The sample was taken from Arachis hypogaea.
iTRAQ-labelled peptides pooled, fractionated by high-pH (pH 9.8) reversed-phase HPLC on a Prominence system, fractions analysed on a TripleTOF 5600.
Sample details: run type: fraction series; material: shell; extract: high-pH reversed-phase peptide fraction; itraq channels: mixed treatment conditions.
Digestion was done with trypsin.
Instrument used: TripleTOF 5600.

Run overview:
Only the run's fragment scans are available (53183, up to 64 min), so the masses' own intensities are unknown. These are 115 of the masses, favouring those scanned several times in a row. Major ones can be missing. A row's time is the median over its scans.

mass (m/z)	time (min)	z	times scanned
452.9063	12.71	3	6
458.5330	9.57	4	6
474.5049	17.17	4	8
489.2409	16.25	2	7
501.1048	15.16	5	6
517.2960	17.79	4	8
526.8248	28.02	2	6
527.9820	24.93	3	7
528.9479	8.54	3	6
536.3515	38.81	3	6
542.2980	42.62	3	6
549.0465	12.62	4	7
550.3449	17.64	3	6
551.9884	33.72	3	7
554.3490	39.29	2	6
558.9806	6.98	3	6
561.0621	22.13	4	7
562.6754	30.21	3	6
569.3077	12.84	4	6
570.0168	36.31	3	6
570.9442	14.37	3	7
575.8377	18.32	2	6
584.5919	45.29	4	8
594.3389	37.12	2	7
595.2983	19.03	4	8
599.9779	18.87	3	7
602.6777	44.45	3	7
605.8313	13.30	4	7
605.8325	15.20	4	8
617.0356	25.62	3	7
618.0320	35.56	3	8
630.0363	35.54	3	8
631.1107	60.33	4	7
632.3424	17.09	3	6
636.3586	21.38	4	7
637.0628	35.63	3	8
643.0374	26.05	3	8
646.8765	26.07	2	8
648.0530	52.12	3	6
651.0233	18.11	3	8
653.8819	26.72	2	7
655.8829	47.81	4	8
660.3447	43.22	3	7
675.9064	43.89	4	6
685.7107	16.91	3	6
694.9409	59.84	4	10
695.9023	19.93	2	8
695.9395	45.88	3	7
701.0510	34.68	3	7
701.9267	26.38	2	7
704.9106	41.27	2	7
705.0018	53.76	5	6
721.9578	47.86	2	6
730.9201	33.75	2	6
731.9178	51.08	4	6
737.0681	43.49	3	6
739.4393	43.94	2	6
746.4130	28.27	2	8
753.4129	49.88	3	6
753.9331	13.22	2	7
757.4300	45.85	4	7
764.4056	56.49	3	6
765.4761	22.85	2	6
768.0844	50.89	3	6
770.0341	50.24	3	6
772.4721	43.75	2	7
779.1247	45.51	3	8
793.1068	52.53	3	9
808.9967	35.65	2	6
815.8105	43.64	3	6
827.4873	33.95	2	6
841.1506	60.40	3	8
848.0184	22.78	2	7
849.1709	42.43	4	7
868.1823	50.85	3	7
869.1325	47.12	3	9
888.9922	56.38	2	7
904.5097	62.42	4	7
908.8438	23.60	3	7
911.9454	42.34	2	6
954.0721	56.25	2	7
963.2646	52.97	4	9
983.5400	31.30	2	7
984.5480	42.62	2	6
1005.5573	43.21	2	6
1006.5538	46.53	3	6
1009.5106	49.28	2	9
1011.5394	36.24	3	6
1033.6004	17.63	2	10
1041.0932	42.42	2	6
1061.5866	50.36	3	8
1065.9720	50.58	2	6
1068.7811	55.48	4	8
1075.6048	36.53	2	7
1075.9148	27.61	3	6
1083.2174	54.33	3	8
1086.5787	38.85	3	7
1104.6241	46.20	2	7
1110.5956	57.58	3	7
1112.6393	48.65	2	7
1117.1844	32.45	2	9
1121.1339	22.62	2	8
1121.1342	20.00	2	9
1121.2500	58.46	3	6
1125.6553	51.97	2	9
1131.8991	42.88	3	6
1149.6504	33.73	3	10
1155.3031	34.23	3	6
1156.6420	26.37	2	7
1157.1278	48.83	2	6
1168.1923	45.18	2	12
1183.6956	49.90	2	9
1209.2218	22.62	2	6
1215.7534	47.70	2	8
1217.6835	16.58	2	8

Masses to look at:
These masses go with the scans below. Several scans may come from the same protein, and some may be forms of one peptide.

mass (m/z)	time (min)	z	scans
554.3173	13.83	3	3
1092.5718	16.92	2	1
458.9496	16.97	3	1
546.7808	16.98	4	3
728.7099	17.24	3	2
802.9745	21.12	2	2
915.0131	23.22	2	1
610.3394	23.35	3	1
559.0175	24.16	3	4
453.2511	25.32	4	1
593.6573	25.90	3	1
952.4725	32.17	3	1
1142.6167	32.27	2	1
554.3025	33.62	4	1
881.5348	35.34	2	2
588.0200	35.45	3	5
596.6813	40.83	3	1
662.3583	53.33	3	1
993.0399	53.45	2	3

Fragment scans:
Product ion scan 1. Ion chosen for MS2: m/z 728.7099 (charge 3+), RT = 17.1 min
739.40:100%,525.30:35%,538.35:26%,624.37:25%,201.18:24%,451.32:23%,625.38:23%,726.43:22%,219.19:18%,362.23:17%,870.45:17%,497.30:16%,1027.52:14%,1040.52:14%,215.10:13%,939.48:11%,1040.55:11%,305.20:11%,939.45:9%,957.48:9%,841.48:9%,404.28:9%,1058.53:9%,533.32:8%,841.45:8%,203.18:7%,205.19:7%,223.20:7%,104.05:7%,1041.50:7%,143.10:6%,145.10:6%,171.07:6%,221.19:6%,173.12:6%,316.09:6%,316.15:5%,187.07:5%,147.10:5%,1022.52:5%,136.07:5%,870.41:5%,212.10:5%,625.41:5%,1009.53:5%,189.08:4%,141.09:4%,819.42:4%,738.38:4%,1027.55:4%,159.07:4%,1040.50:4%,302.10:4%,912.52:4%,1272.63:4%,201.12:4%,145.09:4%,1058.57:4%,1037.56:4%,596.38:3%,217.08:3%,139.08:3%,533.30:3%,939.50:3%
Ranked matches:
1) (itraq8)-GYVDMSTVDADTSSK(itraq8) - confident
Source protein: Glyoxylate/succinic semialdehyde reductase (Ahy_A02g009788, A0A445EID0)
Interpreted peaks: 302.10 = internal-DAD; 316.15 = internal-TVD; 362.23 = b1; 451.32 = y1; 497.30 = a2; 525.30 = b2; 538.35 = y2; 596.38 = a3; 624.37 = b3; 625.38 = y3; 726.43 = y4; 739.40 = b4; 841.45 = y5; 939.45 = b6-H2O; 957.48 = b6; 1009.53 = y7-H2O; 1027.52 = y7; 1040.50 = b7-H2O; 1058.53 = b7; 1272.63 = b9

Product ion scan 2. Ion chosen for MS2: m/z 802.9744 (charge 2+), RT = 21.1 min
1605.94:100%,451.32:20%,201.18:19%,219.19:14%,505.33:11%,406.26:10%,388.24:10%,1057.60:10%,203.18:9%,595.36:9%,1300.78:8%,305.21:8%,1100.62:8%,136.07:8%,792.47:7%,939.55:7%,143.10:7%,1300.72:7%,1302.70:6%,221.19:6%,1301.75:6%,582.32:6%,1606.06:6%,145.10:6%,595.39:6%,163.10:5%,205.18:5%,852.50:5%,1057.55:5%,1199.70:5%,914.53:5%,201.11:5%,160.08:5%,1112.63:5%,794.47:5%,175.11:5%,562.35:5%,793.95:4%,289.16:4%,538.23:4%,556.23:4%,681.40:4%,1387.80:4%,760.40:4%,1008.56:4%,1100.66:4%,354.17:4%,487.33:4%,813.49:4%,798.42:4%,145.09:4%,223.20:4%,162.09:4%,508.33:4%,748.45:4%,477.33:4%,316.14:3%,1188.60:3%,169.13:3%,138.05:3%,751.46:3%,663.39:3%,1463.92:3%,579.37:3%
Ranked matches:
1) (itraq8)-TVWTFSQK(itraq8) - confident
Source protein: Lactoylglutathione lyase (Ahy_A03g016950, A0A445E4T5)
Interpreted peaks: 406.26 = b1; 451.32 = y1; 477.33 = a2; 487.33 = b2-H2O; 505.33 = b2; 562.35 = y2-NH3; 579.37 = y2; 792.47 = b4; 793.95 = precursor-H2O^2; 794.47 = precursor-NH3^2; 813.49 = y4; 914.53 = y5; 939.55 = b5; 1008.56 = b6-H2O; 1100.62 = y6; 1199.70 = y7

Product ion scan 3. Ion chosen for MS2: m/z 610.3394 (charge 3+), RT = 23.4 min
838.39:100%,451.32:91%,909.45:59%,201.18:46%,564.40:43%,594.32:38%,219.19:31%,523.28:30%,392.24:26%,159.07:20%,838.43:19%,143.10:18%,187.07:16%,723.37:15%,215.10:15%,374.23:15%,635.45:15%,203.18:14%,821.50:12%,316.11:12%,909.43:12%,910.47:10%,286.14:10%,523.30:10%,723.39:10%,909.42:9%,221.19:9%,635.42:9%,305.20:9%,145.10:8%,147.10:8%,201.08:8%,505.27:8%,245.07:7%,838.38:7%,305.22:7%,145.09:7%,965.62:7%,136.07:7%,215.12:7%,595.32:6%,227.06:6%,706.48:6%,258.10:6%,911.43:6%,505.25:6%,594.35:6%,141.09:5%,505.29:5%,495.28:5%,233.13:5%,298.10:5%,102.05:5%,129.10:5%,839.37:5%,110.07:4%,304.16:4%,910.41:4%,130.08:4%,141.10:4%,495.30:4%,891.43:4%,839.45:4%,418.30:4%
Ranked matches:
1) (itraq8)-SMAEDAVDAAIK(itraq8) - confident
Source protein: a variant or close relative of glycerol-3-phosphate dehydrogenase (Ahy_B09g098883, A0A444XT88)
Interpreted peaks: 286.14 = internal-DAV; 305.22 = whole tag; 316.11 = internal-AED; 392.24 = b1; 451.32 = y1; 495.28 = a2; 505.27 = b2-H2O; 523.28 = b2; 564.40 = y2; 594.32 = b3; 635.45 = y3; 706.48 = y4; 723.37 = b4; 821.50 = y5; 838.39 = b5; 891.43 = b6-H2O; 909.43 = b6

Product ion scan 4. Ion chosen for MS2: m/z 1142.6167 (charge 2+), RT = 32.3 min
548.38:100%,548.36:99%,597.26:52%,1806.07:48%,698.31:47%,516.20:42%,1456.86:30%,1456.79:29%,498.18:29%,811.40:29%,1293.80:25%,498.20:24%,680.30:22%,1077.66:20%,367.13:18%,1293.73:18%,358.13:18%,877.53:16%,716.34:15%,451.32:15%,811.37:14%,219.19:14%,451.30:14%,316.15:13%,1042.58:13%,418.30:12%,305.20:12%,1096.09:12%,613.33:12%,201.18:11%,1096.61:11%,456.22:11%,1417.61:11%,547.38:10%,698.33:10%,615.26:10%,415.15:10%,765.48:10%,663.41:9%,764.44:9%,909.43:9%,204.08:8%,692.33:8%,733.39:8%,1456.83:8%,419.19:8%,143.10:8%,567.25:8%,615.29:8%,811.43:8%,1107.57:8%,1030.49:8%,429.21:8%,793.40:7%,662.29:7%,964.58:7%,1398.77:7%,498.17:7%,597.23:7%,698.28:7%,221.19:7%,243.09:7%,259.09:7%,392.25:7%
Ranked matches:
1) (ac)-AEDGTVTLYNTTVITDPK(itraq8) - confident
Source protein: Pyridoxal 5'-phosphate synthase-like subunit PDX1 (Ahy_B09g094862, A0A444XCB7)
Interpreted peaks: 358.13 = b3; 415.15 = b4; 451.32 = y1; 498.18 = b5-H2O; 516.20 = b5; 548.38 = y2; 597.26 = b6-H2O; 615.26 = b6; 663.41 = y3; 698.31 = b7-H2O; 764.44 = y4; 811.37 = b8-H2O; 877.53 = y5; 1077.66 = y7

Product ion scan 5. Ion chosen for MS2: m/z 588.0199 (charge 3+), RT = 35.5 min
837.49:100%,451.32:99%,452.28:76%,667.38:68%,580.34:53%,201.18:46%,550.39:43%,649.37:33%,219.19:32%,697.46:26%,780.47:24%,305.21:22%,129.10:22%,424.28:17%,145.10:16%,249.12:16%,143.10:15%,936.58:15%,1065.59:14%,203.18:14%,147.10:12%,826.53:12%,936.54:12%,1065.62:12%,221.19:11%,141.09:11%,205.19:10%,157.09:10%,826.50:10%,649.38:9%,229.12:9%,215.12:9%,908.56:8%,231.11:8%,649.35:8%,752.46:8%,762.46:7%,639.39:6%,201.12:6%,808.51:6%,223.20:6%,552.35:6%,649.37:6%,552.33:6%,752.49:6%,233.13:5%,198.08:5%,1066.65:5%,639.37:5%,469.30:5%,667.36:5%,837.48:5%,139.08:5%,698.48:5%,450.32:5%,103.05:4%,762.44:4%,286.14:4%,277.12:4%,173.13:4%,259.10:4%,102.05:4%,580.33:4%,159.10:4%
Ranked matches:
1) (itraq8)-FQSLGVEFVK(itraq8) - confident
Source protein: Lactoylglutathione lyase (Ahy_A03g016950, A0A445E4T5)
Interpreted peaks: 424.28 = a1; 451.32 = y1; 452.28 = b1; 550.39 = y2; 552.35 = a2; 580.33 = b2; 639.37 = a3; 649.37 = b3-H2O; 667.38 = b3; 697.46 = y3; 762.44 = b4-H2O; 780.47 = b4; 826.50 = y4; 837.48 = b5; 936.54 = b6; 1065.59 = b7

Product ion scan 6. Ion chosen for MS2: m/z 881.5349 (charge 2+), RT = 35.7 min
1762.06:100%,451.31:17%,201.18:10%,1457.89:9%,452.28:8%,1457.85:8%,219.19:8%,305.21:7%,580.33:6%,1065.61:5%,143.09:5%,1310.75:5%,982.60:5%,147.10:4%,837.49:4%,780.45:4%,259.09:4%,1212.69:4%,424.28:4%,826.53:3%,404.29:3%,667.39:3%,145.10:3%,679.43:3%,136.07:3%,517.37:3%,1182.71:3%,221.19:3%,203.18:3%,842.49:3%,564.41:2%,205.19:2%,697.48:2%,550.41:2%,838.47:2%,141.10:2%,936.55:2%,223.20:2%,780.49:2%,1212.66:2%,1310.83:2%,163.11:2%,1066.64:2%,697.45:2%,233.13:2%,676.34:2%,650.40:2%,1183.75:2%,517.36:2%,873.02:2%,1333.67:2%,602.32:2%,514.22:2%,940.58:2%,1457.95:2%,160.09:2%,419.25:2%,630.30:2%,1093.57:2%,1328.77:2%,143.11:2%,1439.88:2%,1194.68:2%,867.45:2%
Same neutral mass as scan 5, at another charge and at about the same time. Recurring here: that scan's b1, b2, b4, b5, b6, y1 and y3.
Ranked matches:
1) (itraq8)-FQSLGVEFVK(itraq8) - confident
Source protein: Lactoylglutathione lyase (Ahy_A03g016950, A0A445E4T5)
Interpreted peaks: 424.28 = a1; 451.31 = y1; 452.28 = b1; 580.33 = b2; 697.45 = y3; 780.45 = b4; 837.49 = b5; 873.02 = precursor-NH3^2; 936.55 = b6; 982.60 = y6; 1182.71 = y8; 1212.66 = b8; 1310.75 = y9

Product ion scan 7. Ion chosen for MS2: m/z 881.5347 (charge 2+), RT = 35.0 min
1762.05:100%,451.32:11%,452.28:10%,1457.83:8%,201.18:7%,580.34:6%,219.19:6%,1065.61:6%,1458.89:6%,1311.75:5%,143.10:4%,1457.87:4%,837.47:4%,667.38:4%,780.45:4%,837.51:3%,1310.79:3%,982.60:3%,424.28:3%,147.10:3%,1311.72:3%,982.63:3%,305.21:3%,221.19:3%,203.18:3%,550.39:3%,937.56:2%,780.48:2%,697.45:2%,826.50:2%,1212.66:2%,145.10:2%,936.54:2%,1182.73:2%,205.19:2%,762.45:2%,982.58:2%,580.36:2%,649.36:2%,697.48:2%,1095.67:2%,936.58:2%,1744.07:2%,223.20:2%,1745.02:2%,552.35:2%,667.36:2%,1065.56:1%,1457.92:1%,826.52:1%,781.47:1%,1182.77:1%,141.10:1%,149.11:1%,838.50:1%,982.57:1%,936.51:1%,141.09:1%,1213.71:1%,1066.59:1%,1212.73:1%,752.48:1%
The same precursor as scan 6. The peaks in common include scan 6's b2, b4, b5, b6, b8, y1, y3 and y6.
Ranked matches:
1) (itraq8)-FQSLGVEFVK(itraq8) - confident
Source protein: Lactoylglutathione lyase (Ahy_A03g016950, A0A445E4T5)
Interpreted peaks: 305.21 = whole tag; 424.28 = a1; 451.32 = y1; 452.28 = b1; 550.39 = y2; 552.35 = a2; 580.34 = b2; 649.36 = b3-H2O; 667.36 = b3; 697.45 = y3; 762.45 = b4-H2O; 780.45 = b4; 826.50 = y4; 837.47 = b5; 936.54 = b6; 982.58 = y6; 1095.67 = y7; 1212.66 = b8; 1311.72 = b9

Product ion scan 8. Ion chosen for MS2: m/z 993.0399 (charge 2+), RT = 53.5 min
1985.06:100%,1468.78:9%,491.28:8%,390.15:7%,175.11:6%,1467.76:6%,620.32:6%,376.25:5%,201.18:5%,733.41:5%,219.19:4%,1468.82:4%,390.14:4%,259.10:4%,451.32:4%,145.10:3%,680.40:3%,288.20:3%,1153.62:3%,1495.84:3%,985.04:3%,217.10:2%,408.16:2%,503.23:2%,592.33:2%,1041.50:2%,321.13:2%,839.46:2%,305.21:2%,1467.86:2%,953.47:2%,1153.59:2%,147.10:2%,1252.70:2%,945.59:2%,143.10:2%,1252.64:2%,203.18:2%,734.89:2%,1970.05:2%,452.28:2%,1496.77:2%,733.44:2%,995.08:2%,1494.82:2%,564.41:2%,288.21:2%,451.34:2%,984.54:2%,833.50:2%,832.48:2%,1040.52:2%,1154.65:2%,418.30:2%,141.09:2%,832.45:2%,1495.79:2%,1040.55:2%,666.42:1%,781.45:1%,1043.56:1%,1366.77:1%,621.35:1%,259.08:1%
Ranked matches:
1) (itraq8)-ADEIVLSNMSAFLDR - probable
Source protein: Glycerol-3-phosphate acyltransferase, chloroplastic (Ahy_Scaffold1g107403, A0A444WVR5)
Interpreted peaks: 376.25 = b1; 491.28 = b2; 592.33 = a3; 620.32 = b3; 621.35 = y5; 733.41 = b4; 832.48 = b5; 953.47 = y8; 1153.59 = y10; 1252.64 = y11; 1985.06 = precursor

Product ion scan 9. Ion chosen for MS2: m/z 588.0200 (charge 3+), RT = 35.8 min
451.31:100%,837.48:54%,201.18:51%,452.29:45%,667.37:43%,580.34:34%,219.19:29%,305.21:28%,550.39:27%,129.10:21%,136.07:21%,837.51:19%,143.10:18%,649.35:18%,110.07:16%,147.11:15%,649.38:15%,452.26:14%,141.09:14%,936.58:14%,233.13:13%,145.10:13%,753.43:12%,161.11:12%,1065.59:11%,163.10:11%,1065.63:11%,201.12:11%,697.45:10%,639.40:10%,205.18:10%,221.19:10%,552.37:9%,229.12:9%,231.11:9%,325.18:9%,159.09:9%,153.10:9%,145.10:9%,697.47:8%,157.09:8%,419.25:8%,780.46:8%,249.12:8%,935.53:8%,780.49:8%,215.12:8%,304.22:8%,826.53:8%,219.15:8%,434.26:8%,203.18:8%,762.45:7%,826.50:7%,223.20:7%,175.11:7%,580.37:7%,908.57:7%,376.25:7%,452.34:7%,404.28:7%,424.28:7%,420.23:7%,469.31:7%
The same precursor as scan 5 and at about the same time. Recurring here: that scan's b3, b4, b5, b7, y1, y2, y3 and y4.
Ranked matches:
1) (itraq8)-FQSLGVEFVK(itraq8) - confident
Source protein: Lactoylglutathione lyase (Ahy_A03g016950, A0A445E4T5)
Interpreted peaks: 451.31 = y1; 452.29 = b1; 550.39 = y2; 580.34 = b2; 649.35 = b3-H2O; 667.37 = b3; 697.45 = y3; 762.45 = b4-H2O; 780.46 = b4; 826.50 = y4; 837.48 = b5; 1065.59 = b7

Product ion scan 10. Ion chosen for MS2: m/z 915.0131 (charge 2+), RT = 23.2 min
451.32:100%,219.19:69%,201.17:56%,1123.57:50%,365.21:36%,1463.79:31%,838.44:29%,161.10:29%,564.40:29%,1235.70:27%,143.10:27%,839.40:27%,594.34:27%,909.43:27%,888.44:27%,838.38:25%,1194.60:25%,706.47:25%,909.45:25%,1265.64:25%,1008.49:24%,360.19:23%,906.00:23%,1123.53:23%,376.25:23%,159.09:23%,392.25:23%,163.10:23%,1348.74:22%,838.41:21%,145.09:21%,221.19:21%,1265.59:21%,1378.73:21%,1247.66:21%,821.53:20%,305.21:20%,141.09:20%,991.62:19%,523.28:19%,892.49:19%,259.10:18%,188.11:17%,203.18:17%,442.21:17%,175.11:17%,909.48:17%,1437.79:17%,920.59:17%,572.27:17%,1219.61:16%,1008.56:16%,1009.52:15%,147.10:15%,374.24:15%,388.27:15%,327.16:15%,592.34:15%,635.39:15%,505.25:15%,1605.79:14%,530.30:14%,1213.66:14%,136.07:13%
Same neutral mass as scan 3, in a different charge state and at about the same time. Recurring here: scan 3's b1, b2, b5, b6, y1, y2 and y4.
Ranked matches:
1) (itraq8)-SMAEDAVDAAIK(itraq8) - confident
Source protein: a variant or close relative of glycerol-3-phosphate dehydrogenase (Ahy_B09g098883, A0A444XT88)
Interpreted peaks: 392.25 = b1; 451.32 = y1; 523.28 = b2; 564.40 = y2; 706.47 = y4; 838.38 = b5; 906.00 = precursor-H2O^2; 909.43 = b6; 991.62 = y7; 1008.49 = b7; 1123.53 = b8; 1235.70 = y9; 1265.59 = b10

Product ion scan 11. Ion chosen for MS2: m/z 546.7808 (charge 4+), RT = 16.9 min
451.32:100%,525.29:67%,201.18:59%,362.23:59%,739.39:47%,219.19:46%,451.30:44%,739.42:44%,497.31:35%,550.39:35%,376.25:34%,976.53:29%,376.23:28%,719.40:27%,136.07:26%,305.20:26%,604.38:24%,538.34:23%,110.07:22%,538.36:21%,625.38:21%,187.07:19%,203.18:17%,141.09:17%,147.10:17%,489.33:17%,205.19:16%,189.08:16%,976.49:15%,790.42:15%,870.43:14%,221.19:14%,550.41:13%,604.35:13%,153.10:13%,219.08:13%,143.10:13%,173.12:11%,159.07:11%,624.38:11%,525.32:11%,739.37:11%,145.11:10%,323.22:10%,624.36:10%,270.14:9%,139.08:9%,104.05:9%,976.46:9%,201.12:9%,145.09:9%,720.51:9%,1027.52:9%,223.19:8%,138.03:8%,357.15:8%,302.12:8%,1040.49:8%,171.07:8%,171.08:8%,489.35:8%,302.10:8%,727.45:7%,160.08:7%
Same neutral mass as scan 1, at another charge and at about the same time. Recurring here: that scan's b1, b2, b3, b4, y1, y2, y3 and y7.
Ranked matches:
1) (itraq8)-GYVDMSTVDADTSSK(itraq8) - confident
Source protein: Glyoxylate/succinic semialdehyde reductase (Ahy_A02g009788, A0A445EID0)
Interpreted peaks: 302.10 = internal-DAD; 362.23 = b1; 451.32 = y1; 497.31 = a2; 525.29 = b2; 538.36 = y2; 624.36 = b3; 625.38 = y3; 739.39 = b4; 870.43 = b5; 1027.52 = y7; 1040.49 = b7-H2O

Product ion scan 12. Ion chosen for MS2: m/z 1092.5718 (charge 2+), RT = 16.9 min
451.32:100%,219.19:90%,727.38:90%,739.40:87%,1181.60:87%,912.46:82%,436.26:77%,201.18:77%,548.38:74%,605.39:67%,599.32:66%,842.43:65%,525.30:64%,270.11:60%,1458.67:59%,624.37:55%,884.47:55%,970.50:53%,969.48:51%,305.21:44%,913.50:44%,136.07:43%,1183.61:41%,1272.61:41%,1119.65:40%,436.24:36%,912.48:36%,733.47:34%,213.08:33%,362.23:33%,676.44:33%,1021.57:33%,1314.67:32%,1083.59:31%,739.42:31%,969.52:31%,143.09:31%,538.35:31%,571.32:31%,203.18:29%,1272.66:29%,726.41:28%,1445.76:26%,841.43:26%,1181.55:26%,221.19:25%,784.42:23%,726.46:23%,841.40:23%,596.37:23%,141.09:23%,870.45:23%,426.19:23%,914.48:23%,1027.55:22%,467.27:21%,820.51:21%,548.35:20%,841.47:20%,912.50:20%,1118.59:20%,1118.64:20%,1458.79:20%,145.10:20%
Same neutral mass as scan 1, at another charge and at about the same time. The peaks in common include scan 1's b1, b2, b3, b4, b9, y1, y2 and y5.
Ranked matches:
1) (itraq8)-GYVDMSTVDADTSSK(itraq8) - confident
Source protein: Glyoxylate/succinic semialdehyde reductase (Ahy_A02g009788, A0A445EID0)
Interpreted peaks: 362.23 = b1; 451.32 = y1; 525.30 = b2; 538.35 = y2; 596.37 = a3; 624.37 = b3; 739.40 = b4; 841.47 = y5; 870.45 = b5; 912.50 = y6; 1272.61 = b9; 1314.67 = y10; 1458.67 = b11

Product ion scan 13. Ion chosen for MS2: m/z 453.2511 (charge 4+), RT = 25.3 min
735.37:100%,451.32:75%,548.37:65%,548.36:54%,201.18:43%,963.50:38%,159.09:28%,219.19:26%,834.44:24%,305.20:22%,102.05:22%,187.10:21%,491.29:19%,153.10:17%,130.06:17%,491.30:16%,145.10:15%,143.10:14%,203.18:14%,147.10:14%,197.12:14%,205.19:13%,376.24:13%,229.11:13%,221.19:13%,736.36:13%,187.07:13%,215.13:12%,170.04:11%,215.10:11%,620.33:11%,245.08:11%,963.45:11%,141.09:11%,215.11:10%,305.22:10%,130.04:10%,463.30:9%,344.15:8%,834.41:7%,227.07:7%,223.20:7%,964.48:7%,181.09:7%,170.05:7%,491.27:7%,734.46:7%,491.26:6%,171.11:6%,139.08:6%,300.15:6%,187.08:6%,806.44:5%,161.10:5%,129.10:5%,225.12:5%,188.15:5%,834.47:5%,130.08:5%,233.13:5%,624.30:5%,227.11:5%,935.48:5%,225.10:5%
Ranked matches:
1) (itraq8)-WEDVEIGEPK(itraq8) - confident
Source protein: Probable quinone oxidoreductase (Ahy_A08g040710, A0A445C0E7)
Interpreted peaks: 344.15 = internal-EDV; 451.32 = y1; 463.30 = a1; 491.29 = b1; 548.37 = y2; 620.33 = b2; 735.37 = b3; 806.44 = a4; 834.44 = b4

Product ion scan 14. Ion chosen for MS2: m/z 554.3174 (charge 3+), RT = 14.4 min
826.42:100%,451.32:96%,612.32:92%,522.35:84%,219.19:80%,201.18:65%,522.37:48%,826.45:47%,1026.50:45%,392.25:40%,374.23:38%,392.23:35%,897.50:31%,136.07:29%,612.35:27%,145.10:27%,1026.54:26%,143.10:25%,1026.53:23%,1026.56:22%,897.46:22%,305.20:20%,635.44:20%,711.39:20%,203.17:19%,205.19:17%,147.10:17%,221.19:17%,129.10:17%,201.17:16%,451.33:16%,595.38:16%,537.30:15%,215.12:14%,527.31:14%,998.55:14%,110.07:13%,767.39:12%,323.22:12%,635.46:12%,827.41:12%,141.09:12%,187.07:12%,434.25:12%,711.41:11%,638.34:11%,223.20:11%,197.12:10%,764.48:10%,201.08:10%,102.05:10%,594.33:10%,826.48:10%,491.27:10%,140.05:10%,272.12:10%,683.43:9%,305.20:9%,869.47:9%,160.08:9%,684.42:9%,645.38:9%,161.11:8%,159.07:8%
Ranked matches:
1) (itraq8)-SYGVDAEIAK(itraq8) - confident
Source protein: PPIase cyclophilin-type domain-containing protein (Ahy_B03g065517, A0A445A1Y7)
Interpreted peaks: 272.12 = internal-GVD; 374.23 = y4-NH3^2; 392.25 = b1; 451.32 = y1; 522.35 = y2; 527.31 = a2; 537.30 = b2-H2O; 594.33 = b3-H2O; 612.32 = b3; 635.44 = y3; 711.39 = b4; 764.48 = y4; 826.42 = b5; 869.47 = a6; 897.46 = b6; 1026.50 = b7

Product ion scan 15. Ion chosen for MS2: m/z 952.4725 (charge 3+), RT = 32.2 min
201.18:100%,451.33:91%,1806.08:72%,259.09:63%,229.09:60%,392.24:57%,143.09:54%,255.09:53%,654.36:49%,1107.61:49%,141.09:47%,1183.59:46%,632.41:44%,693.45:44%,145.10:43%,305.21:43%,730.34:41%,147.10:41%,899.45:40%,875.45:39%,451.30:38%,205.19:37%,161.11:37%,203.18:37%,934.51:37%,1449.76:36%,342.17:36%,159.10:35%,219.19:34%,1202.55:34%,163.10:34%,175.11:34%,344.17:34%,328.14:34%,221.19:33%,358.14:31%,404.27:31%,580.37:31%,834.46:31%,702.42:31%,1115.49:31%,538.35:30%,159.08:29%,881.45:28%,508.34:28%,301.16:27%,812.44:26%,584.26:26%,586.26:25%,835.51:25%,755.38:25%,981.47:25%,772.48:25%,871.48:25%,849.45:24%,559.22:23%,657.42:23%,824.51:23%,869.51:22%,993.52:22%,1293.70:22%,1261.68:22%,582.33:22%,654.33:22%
Ranked matches:
1) (itraq8)-SFDTGSTDSPMELDDMEIEK(itraq8) - probable
Source protein: Mediator of RNA polymerase II transcription subunit 30 (Ahy_A07g034131, A0A445CB27)
Interpreted peaks: 392.24 = b1; 580.37 = y2; 654.33 = b3; 693.45 = y3; 755.38 = b4; 899.45 = b6; 1183.59 = y7; 1202.55 = b9

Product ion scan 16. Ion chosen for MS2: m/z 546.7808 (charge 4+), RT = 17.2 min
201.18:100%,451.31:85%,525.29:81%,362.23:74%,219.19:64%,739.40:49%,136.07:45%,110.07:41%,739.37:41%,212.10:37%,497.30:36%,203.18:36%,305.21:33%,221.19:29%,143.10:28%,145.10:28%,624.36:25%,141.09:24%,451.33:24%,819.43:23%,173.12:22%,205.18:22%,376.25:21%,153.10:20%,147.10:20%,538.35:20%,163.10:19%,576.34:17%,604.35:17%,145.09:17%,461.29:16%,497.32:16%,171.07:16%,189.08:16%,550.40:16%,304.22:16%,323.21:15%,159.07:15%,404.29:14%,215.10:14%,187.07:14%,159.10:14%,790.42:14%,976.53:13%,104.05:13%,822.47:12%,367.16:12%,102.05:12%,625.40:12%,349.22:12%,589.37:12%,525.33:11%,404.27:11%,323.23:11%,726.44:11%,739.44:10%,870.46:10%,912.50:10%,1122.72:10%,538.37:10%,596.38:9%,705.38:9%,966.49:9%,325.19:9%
The same precursor as scan 11 and at about the same time. Shared peaks include scan 11's b1, b2, b3, b4, y1 and y2.
Ranked matches:
1) (itraq8)-GYVDMSTVDADTSSK(itraq8) - confident
Source protein: Glyoxylate/succinic semialdehyde reductase (Ahy_A02g009788, A0A445EID0)
Interpreted peaks: 362.23 = b1; 451.31 = y1; 497.30 = a2; 525.29 = b2; 538.35 = y2; 596.38 = a3; 624.36 = b3; 726.44 = y4; 739.40 = b4; 912.50 = y6

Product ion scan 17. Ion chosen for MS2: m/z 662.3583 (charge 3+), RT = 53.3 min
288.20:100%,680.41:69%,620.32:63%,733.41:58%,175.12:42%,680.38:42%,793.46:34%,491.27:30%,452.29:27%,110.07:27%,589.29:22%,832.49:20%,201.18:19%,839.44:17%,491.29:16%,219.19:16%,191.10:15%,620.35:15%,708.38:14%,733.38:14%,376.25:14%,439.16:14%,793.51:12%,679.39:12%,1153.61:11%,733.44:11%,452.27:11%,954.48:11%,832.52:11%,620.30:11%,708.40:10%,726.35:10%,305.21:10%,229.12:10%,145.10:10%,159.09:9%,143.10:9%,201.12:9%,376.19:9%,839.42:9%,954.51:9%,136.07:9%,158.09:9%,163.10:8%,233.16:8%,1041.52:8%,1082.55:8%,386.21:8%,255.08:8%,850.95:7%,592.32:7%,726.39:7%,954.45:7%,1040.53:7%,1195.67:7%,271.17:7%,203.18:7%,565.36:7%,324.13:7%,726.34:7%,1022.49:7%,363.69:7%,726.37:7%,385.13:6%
The same neutral mass as scan 8, in a different charge state and at about the same time. Shared peaks include that scan's b1, b3 and b4.
Ranked matches:
1) (itraq8)-ADEIVLSNMSAFLDR - probable
Source protein: Glycerol-3-phosphate acyltransferase, chloroplastic (Ahy_Scaffold1g107403, A0A444WVR5)
Interpreted peaks: 175.12 = y1; 376.19 = internal-FLD; 376.25 = b1; 386.21 = y3-NH3; 491.27 = b2; 592.32 = a3; 620.32 = b3; 708.38 = y6; 733.41 = b4; 839.42 = y7; 1022.49 = y9-H2O

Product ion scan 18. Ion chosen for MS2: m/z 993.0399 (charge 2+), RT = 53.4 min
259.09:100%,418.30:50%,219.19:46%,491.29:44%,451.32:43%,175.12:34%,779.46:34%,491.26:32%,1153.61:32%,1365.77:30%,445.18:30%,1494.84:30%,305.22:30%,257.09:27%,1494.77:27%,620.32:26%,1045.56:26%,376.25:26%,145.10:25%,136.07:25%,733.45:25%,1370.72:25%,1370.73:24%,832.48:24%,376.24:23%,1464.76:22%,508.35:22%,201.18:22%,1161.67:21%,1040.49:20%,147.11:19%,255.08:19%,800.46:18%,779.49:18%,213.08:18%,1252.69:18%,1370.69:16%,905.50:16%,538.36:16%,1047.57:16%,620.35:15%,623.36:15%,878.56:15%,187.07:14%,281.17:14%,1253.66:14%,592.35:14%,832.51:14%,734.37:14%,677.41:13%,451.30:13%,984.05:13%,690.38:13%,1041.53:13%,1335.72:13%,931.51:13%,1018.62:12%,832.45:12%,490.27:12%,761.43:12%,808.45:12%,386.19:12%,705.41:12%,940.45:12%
The same precursor as scan 8 and at about the same time. The peaks in common include scan 8's b1, b2, b3 and b5.
Ranked matches:
1) (itraq8)-ADEIVLSNMSAFLDR - probable
Source protein: Glycerol-3-phosphate acyltransferase, chloroplastic (Ahy_Scaffold1g107403, A0A444WVR5)
Interpreted peaks: 175.12 = y1; 305.22 = whole tag; 376.25 = b1; 491.29 = b2; 620.32 = b3; 832.48 = b5; 1040.49 = y9; 1494.77 = y13

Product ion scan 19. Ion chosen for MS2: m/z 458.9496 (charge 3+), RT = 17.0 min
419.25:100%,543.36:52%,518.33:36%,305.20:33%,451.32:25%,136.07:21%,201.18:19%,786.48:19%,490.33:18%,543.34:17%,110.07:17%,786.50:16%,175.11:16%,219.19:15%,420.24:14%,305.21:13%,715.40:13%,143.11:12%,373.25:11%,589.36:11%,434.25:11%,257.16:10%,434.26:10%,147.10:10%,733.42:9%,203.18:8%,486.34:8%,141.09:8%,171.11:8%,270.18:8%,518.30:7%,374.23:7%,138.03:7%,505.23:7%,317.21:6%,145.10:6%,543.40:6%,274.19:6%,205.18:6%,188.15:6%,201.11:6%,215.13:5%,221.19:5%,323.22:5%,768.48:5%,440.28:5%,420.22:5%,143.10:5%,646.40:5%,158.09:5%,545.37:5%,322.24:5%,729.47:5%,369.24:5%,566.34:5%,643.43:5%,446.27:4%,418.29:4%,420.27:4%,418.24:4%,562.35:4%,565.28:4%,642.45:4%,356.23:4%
Ranked matches:
1) (itraq8)-NVAGSVGIVVR - confident
Source protein: PPIase cyclophilin-type domain-containing protein (Ahy_B03g065517, A0A445A1Y7)
Interpreted peaks: 257.16 = y2-NH3; 274.19 = y2; 356.23 = y3-NH3; 373.25 = y3; 419.25 = b1; 486.34 = y4; 490.33 = a2; 518.33 = b2; 543.36 = y5; 589.36 = b3; 715.40 = b5-H2O; 729.47 = y7; 733.42 = b5; 768.48 = y8-H2O; 786.48 = y8

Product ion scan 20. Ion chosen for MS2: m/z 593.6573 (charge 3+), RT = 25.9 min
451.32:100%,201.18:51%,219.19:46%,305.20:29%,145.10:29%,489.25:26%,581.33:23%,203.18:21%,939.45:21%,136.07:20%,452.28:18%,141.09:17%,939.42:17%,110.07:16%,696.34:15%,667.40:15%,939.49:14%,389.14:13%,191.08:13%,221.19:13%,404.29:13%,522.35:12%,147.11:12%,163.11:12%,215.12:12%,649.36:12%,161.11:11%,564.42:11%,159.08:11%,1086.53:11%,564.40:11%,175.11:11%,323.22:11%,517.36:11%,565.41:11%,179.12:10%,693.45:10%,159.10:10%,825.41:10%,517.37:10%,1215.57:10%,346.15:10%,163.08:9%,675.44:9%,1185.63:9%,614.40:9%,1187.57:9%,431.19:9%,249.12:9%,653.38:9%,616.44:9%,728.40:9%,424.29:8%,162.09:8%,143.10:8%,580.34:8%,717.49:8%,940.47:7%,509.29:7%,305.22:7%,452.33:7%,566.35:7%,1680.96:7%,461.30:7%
Ranked matches:
1) (itraq8)-FEDENFELK(itraq8) - confident
Source protein: peptidylprolyl isomerase (Ahy_A10g049466, A0A445B783)
Interpreted peaks: 424.29 = a1; 451.32 = y1; 452.28 = b1; 564.40 = y2; 581.33 = b2; 675.44 = y3-H2O; 693.45 = y3; 696.34 = b3; 939.45 = b5; 1215.57 = b7

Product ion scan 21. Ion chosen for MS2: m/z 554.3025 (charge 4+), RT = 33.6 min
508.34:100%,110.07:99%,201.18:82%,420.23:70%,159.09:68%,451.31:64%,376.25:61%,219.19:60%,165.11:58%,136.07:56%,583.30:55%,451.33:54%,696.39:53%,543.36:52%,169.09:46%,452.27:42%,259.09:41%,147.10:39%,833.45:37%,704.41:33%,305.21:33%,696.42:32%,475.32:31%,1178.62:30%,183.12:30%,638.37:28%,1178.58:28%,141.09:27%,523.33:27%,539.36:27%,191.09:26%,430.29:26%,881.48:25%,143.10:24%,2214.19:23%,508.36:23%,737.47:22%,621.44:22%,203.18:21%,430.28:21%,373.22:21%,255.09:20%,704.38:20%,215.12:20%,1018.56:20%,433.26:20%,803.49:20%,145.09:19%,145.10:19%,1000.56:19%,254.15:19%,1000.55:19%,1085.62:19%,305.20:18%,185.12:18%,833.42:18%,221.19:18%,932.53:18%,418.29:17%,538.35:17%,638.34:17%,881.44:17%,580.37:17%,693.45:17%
Ranked matches:
1) (itraq8)-DYIHVMDLADGHIAALR - confident
Source protein: UDP-glucose 4-epimerase (Ahy_A03g012521, A0A445DTQ4)
Interpreted peaks: 420.23 = b1; 430.28 = y4; 543.36 = y5; 583.30 = b2; 696.39 = b3; 833.45 = b4; 932.53 = b5; 1178.58 = b7

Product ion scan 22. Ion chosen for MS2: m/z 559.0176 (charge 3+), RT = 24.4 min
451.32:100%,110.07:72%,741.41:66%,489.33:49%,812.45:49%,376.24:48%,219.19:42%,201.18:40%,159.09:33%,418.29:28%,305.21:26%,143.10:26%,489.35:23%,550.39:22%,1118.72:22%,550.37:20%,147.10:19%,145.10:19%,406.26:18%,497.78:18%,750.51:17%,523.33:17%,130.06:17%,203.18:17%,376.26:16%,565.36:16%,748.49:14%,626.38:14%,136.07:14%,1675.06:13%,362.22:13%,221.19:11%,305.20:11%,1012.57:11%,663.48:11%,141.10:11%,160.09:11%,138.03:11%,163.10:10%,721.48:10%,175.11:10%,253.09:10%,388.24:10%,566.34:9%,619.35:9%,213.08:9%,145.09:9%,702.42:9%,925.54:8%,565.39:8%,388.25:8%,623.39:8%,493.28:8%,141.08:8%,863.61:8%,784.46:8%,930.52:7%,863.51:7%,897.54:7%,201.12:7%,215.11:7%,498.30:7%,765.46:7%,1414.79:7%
Ranked matches:
1) (itraq8)-EPIPPSSVLK(itraq8) - unlikely
Source protein: Rab3GAP catalytic subunit conserved domain-containing protein (Ahy_A01g004717, A0A445EWX3), if the peptide is right
Interpreted peaks: 406.26 = a1; 451.32 = y1; 626.38 = b3-H2O; 663.48 = y3; 750.51 = y4; 897.54 = a6; 925.54 = b6; 1012.57 = b7

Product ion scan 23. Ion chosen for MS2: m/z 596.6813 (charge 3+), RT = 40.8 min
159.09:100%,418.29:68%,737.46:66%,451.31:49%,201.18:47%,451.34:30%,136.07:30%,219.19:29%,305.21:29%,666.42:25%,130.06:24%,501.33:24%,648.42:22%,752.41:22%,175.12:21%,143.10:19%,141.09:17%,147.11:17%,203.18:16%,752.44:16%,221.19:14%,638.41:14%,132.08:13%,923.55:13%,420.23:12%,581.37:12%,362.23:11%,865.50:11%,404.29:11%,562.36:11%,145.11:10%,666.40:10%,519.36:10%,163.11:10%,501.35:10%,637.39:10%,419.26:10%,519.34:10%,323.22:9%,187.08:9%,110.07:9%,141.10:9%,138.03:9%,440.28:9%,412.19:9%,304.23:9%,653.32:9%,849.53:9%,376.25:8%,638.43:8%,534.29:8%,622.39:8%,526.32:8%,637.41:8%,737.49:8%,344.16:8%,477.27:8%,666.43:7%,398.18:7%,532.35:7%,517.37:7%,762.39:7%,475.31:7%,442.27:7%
Ranked matches:
1) (itraq8)-LTFAWLDGEK(itraq8) - confident
Source protein: J domain-containing protein (Ahy_A08g041303, A0A445C2B4)
Interpreted peaks: 159.09 = immonium W; 418.29 = b1; 451.31 = y1; 501.33 = b2-H2O; 519.34 = b2; 562.36 = y2-H2O; 637.39 = y3; 638.41 = a3; 648.42 = b3-H2O; 666.42 = b3; 737.46 = b4; 752.41 = y4; 865.50 = y5; 923.55 = b5

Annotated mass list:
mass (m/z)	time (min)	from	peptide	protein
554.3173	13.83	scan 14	(itraq8)-SYGVDAEIAK(itraq8)	PPIase cyclophilin-type domain-containing protein (A0A445A1Y7)
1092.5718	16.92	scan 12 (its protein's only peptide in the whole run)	(itraq8)-GYVDMSTVDADTSSK(itraq8)	Glyoxylate/succinic semialdehyde reductase (A0A445EID0) (rests on one peptide)
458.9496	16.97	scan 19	(itraq8)-NVAGSVGIVVR	PPIase cyclophilin-type domain-containing protein (A0A445A1Y7)
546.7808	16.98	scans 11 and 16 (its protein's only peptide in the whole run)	(itraq8)-GYVDMSTVDADTSSK(itraq8)	Glyoxylate/succinic semialdehyde reductase (A0A445EID0) (rests on one peptide)
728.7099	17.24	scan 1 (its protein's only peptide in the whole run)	(itraq8)-GYVDMSTVDADTSSK(itraq8)	Glyoxylate/succinic semialdehyde reductase (A0A445EID0) (rests on one peptide)
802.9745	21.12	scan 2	(itraq8)-TVWTFSQK(itraq8)	Lactoylglutathione lyase (A0A445E4T5)
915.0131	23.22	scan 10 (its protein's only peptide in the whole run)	(itraq8)-SMAEDAVDAAIK(itraq8)	a variant or close relative of glycerol-3-phosphate dehydrogenase (A0A444XT88) (rests on one peptide)
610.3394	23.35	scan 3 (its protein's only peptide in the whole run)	(itraq8)-SMAEDAVDAAIK(itraq8)	a variant or close relative of glycerol-3-phosphate dehydrogenase (A0A444XT88) (rests on one peptide)
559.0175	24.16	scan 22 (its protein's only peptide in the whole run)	(itraq8)-EPIPPSSVLK(itraq8) (only a guess)	Rab3GAP catalytic subunit conserved domain-containing protein (A0A445EWX3), if the peptide is right (rests on one peptide)
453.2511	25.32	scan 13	(itraq8)-WEDVEIGEPK(itraq8)	Probable quinone oxidoreductase (A0A445C0E7)
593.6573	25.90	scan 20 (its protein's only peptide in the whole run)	(itraq8)-FEDENFELK(itraq8)	peptidylprolyl isomerase (A0A445B783) (rests on one peptide)
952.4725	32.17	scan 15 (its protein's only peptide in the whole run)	(itraq8)-SFDTGSTDSPMELDDMEIEK(itraq8)	Mediator of RNA polymerase II transcription subunit 30 (A0A445CB27) (rests on one peptide)
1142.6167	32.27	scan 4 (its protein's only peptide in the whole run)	(ac)-AEDGTVTLYNTTVITDPK(itraq8)	Pyridoxal 5'-phosphate synthase-like subunit PDX1 (A0A444XCB7) (rests on one peptide)
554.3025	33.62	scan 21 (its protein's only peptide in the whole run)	(itraq8)-DYIHVMDLADGHIAALR	UDP-glucose 4-epimerase (A0A445DTQ4) (rests on one peptide)
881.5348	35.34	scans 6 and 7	(itraq8)-FQSLGVEFVK(itraq8)	Lactoylglutathione lyase (A0A445E4T5)
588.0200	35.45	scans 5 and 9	(itraq8)-FQSLGVEFVK(itraq8)	Lactoylglutathione lyase (A0A445E4T5)
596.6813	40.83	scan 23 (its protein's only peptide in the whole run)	(itraq8)-LTFAWLDGEK(itraq8)	J domain-containing protein (A0A445C2B4) (rests on one peptide)
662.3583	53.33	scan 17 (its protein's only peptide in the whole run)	(itraq8)-ADEIVLSNMSAFLDR	Glycerol-3-phosphate acyltransferase, chloroplastic (A0A444WVR5) (rests on one peptide)
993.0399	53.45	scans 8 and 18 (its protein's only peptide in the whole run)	(itraq8)-ADEIVLSNMSAFLDR	Glycerol-3-phosphate acyltransferase, chloroplastic (A0A444WVR5) (rests on one peptide)

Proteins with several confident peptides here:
- Scans 2, 5, 6, 7 and 9: 2 peptides of Lactoylglutathione lyase (Ahy_A03g016950, A0A445E4T5). These scans cover residues 137-144 and 196-205 of its 242 residues.
- Scans 14 and 19: 2 peptides of PPIase cyclophilin-type domain-containing protein (Ahy_B03g065517, A0A445A1Y7). These scans cover residues 176-185 and 212-222 of its 335 residues.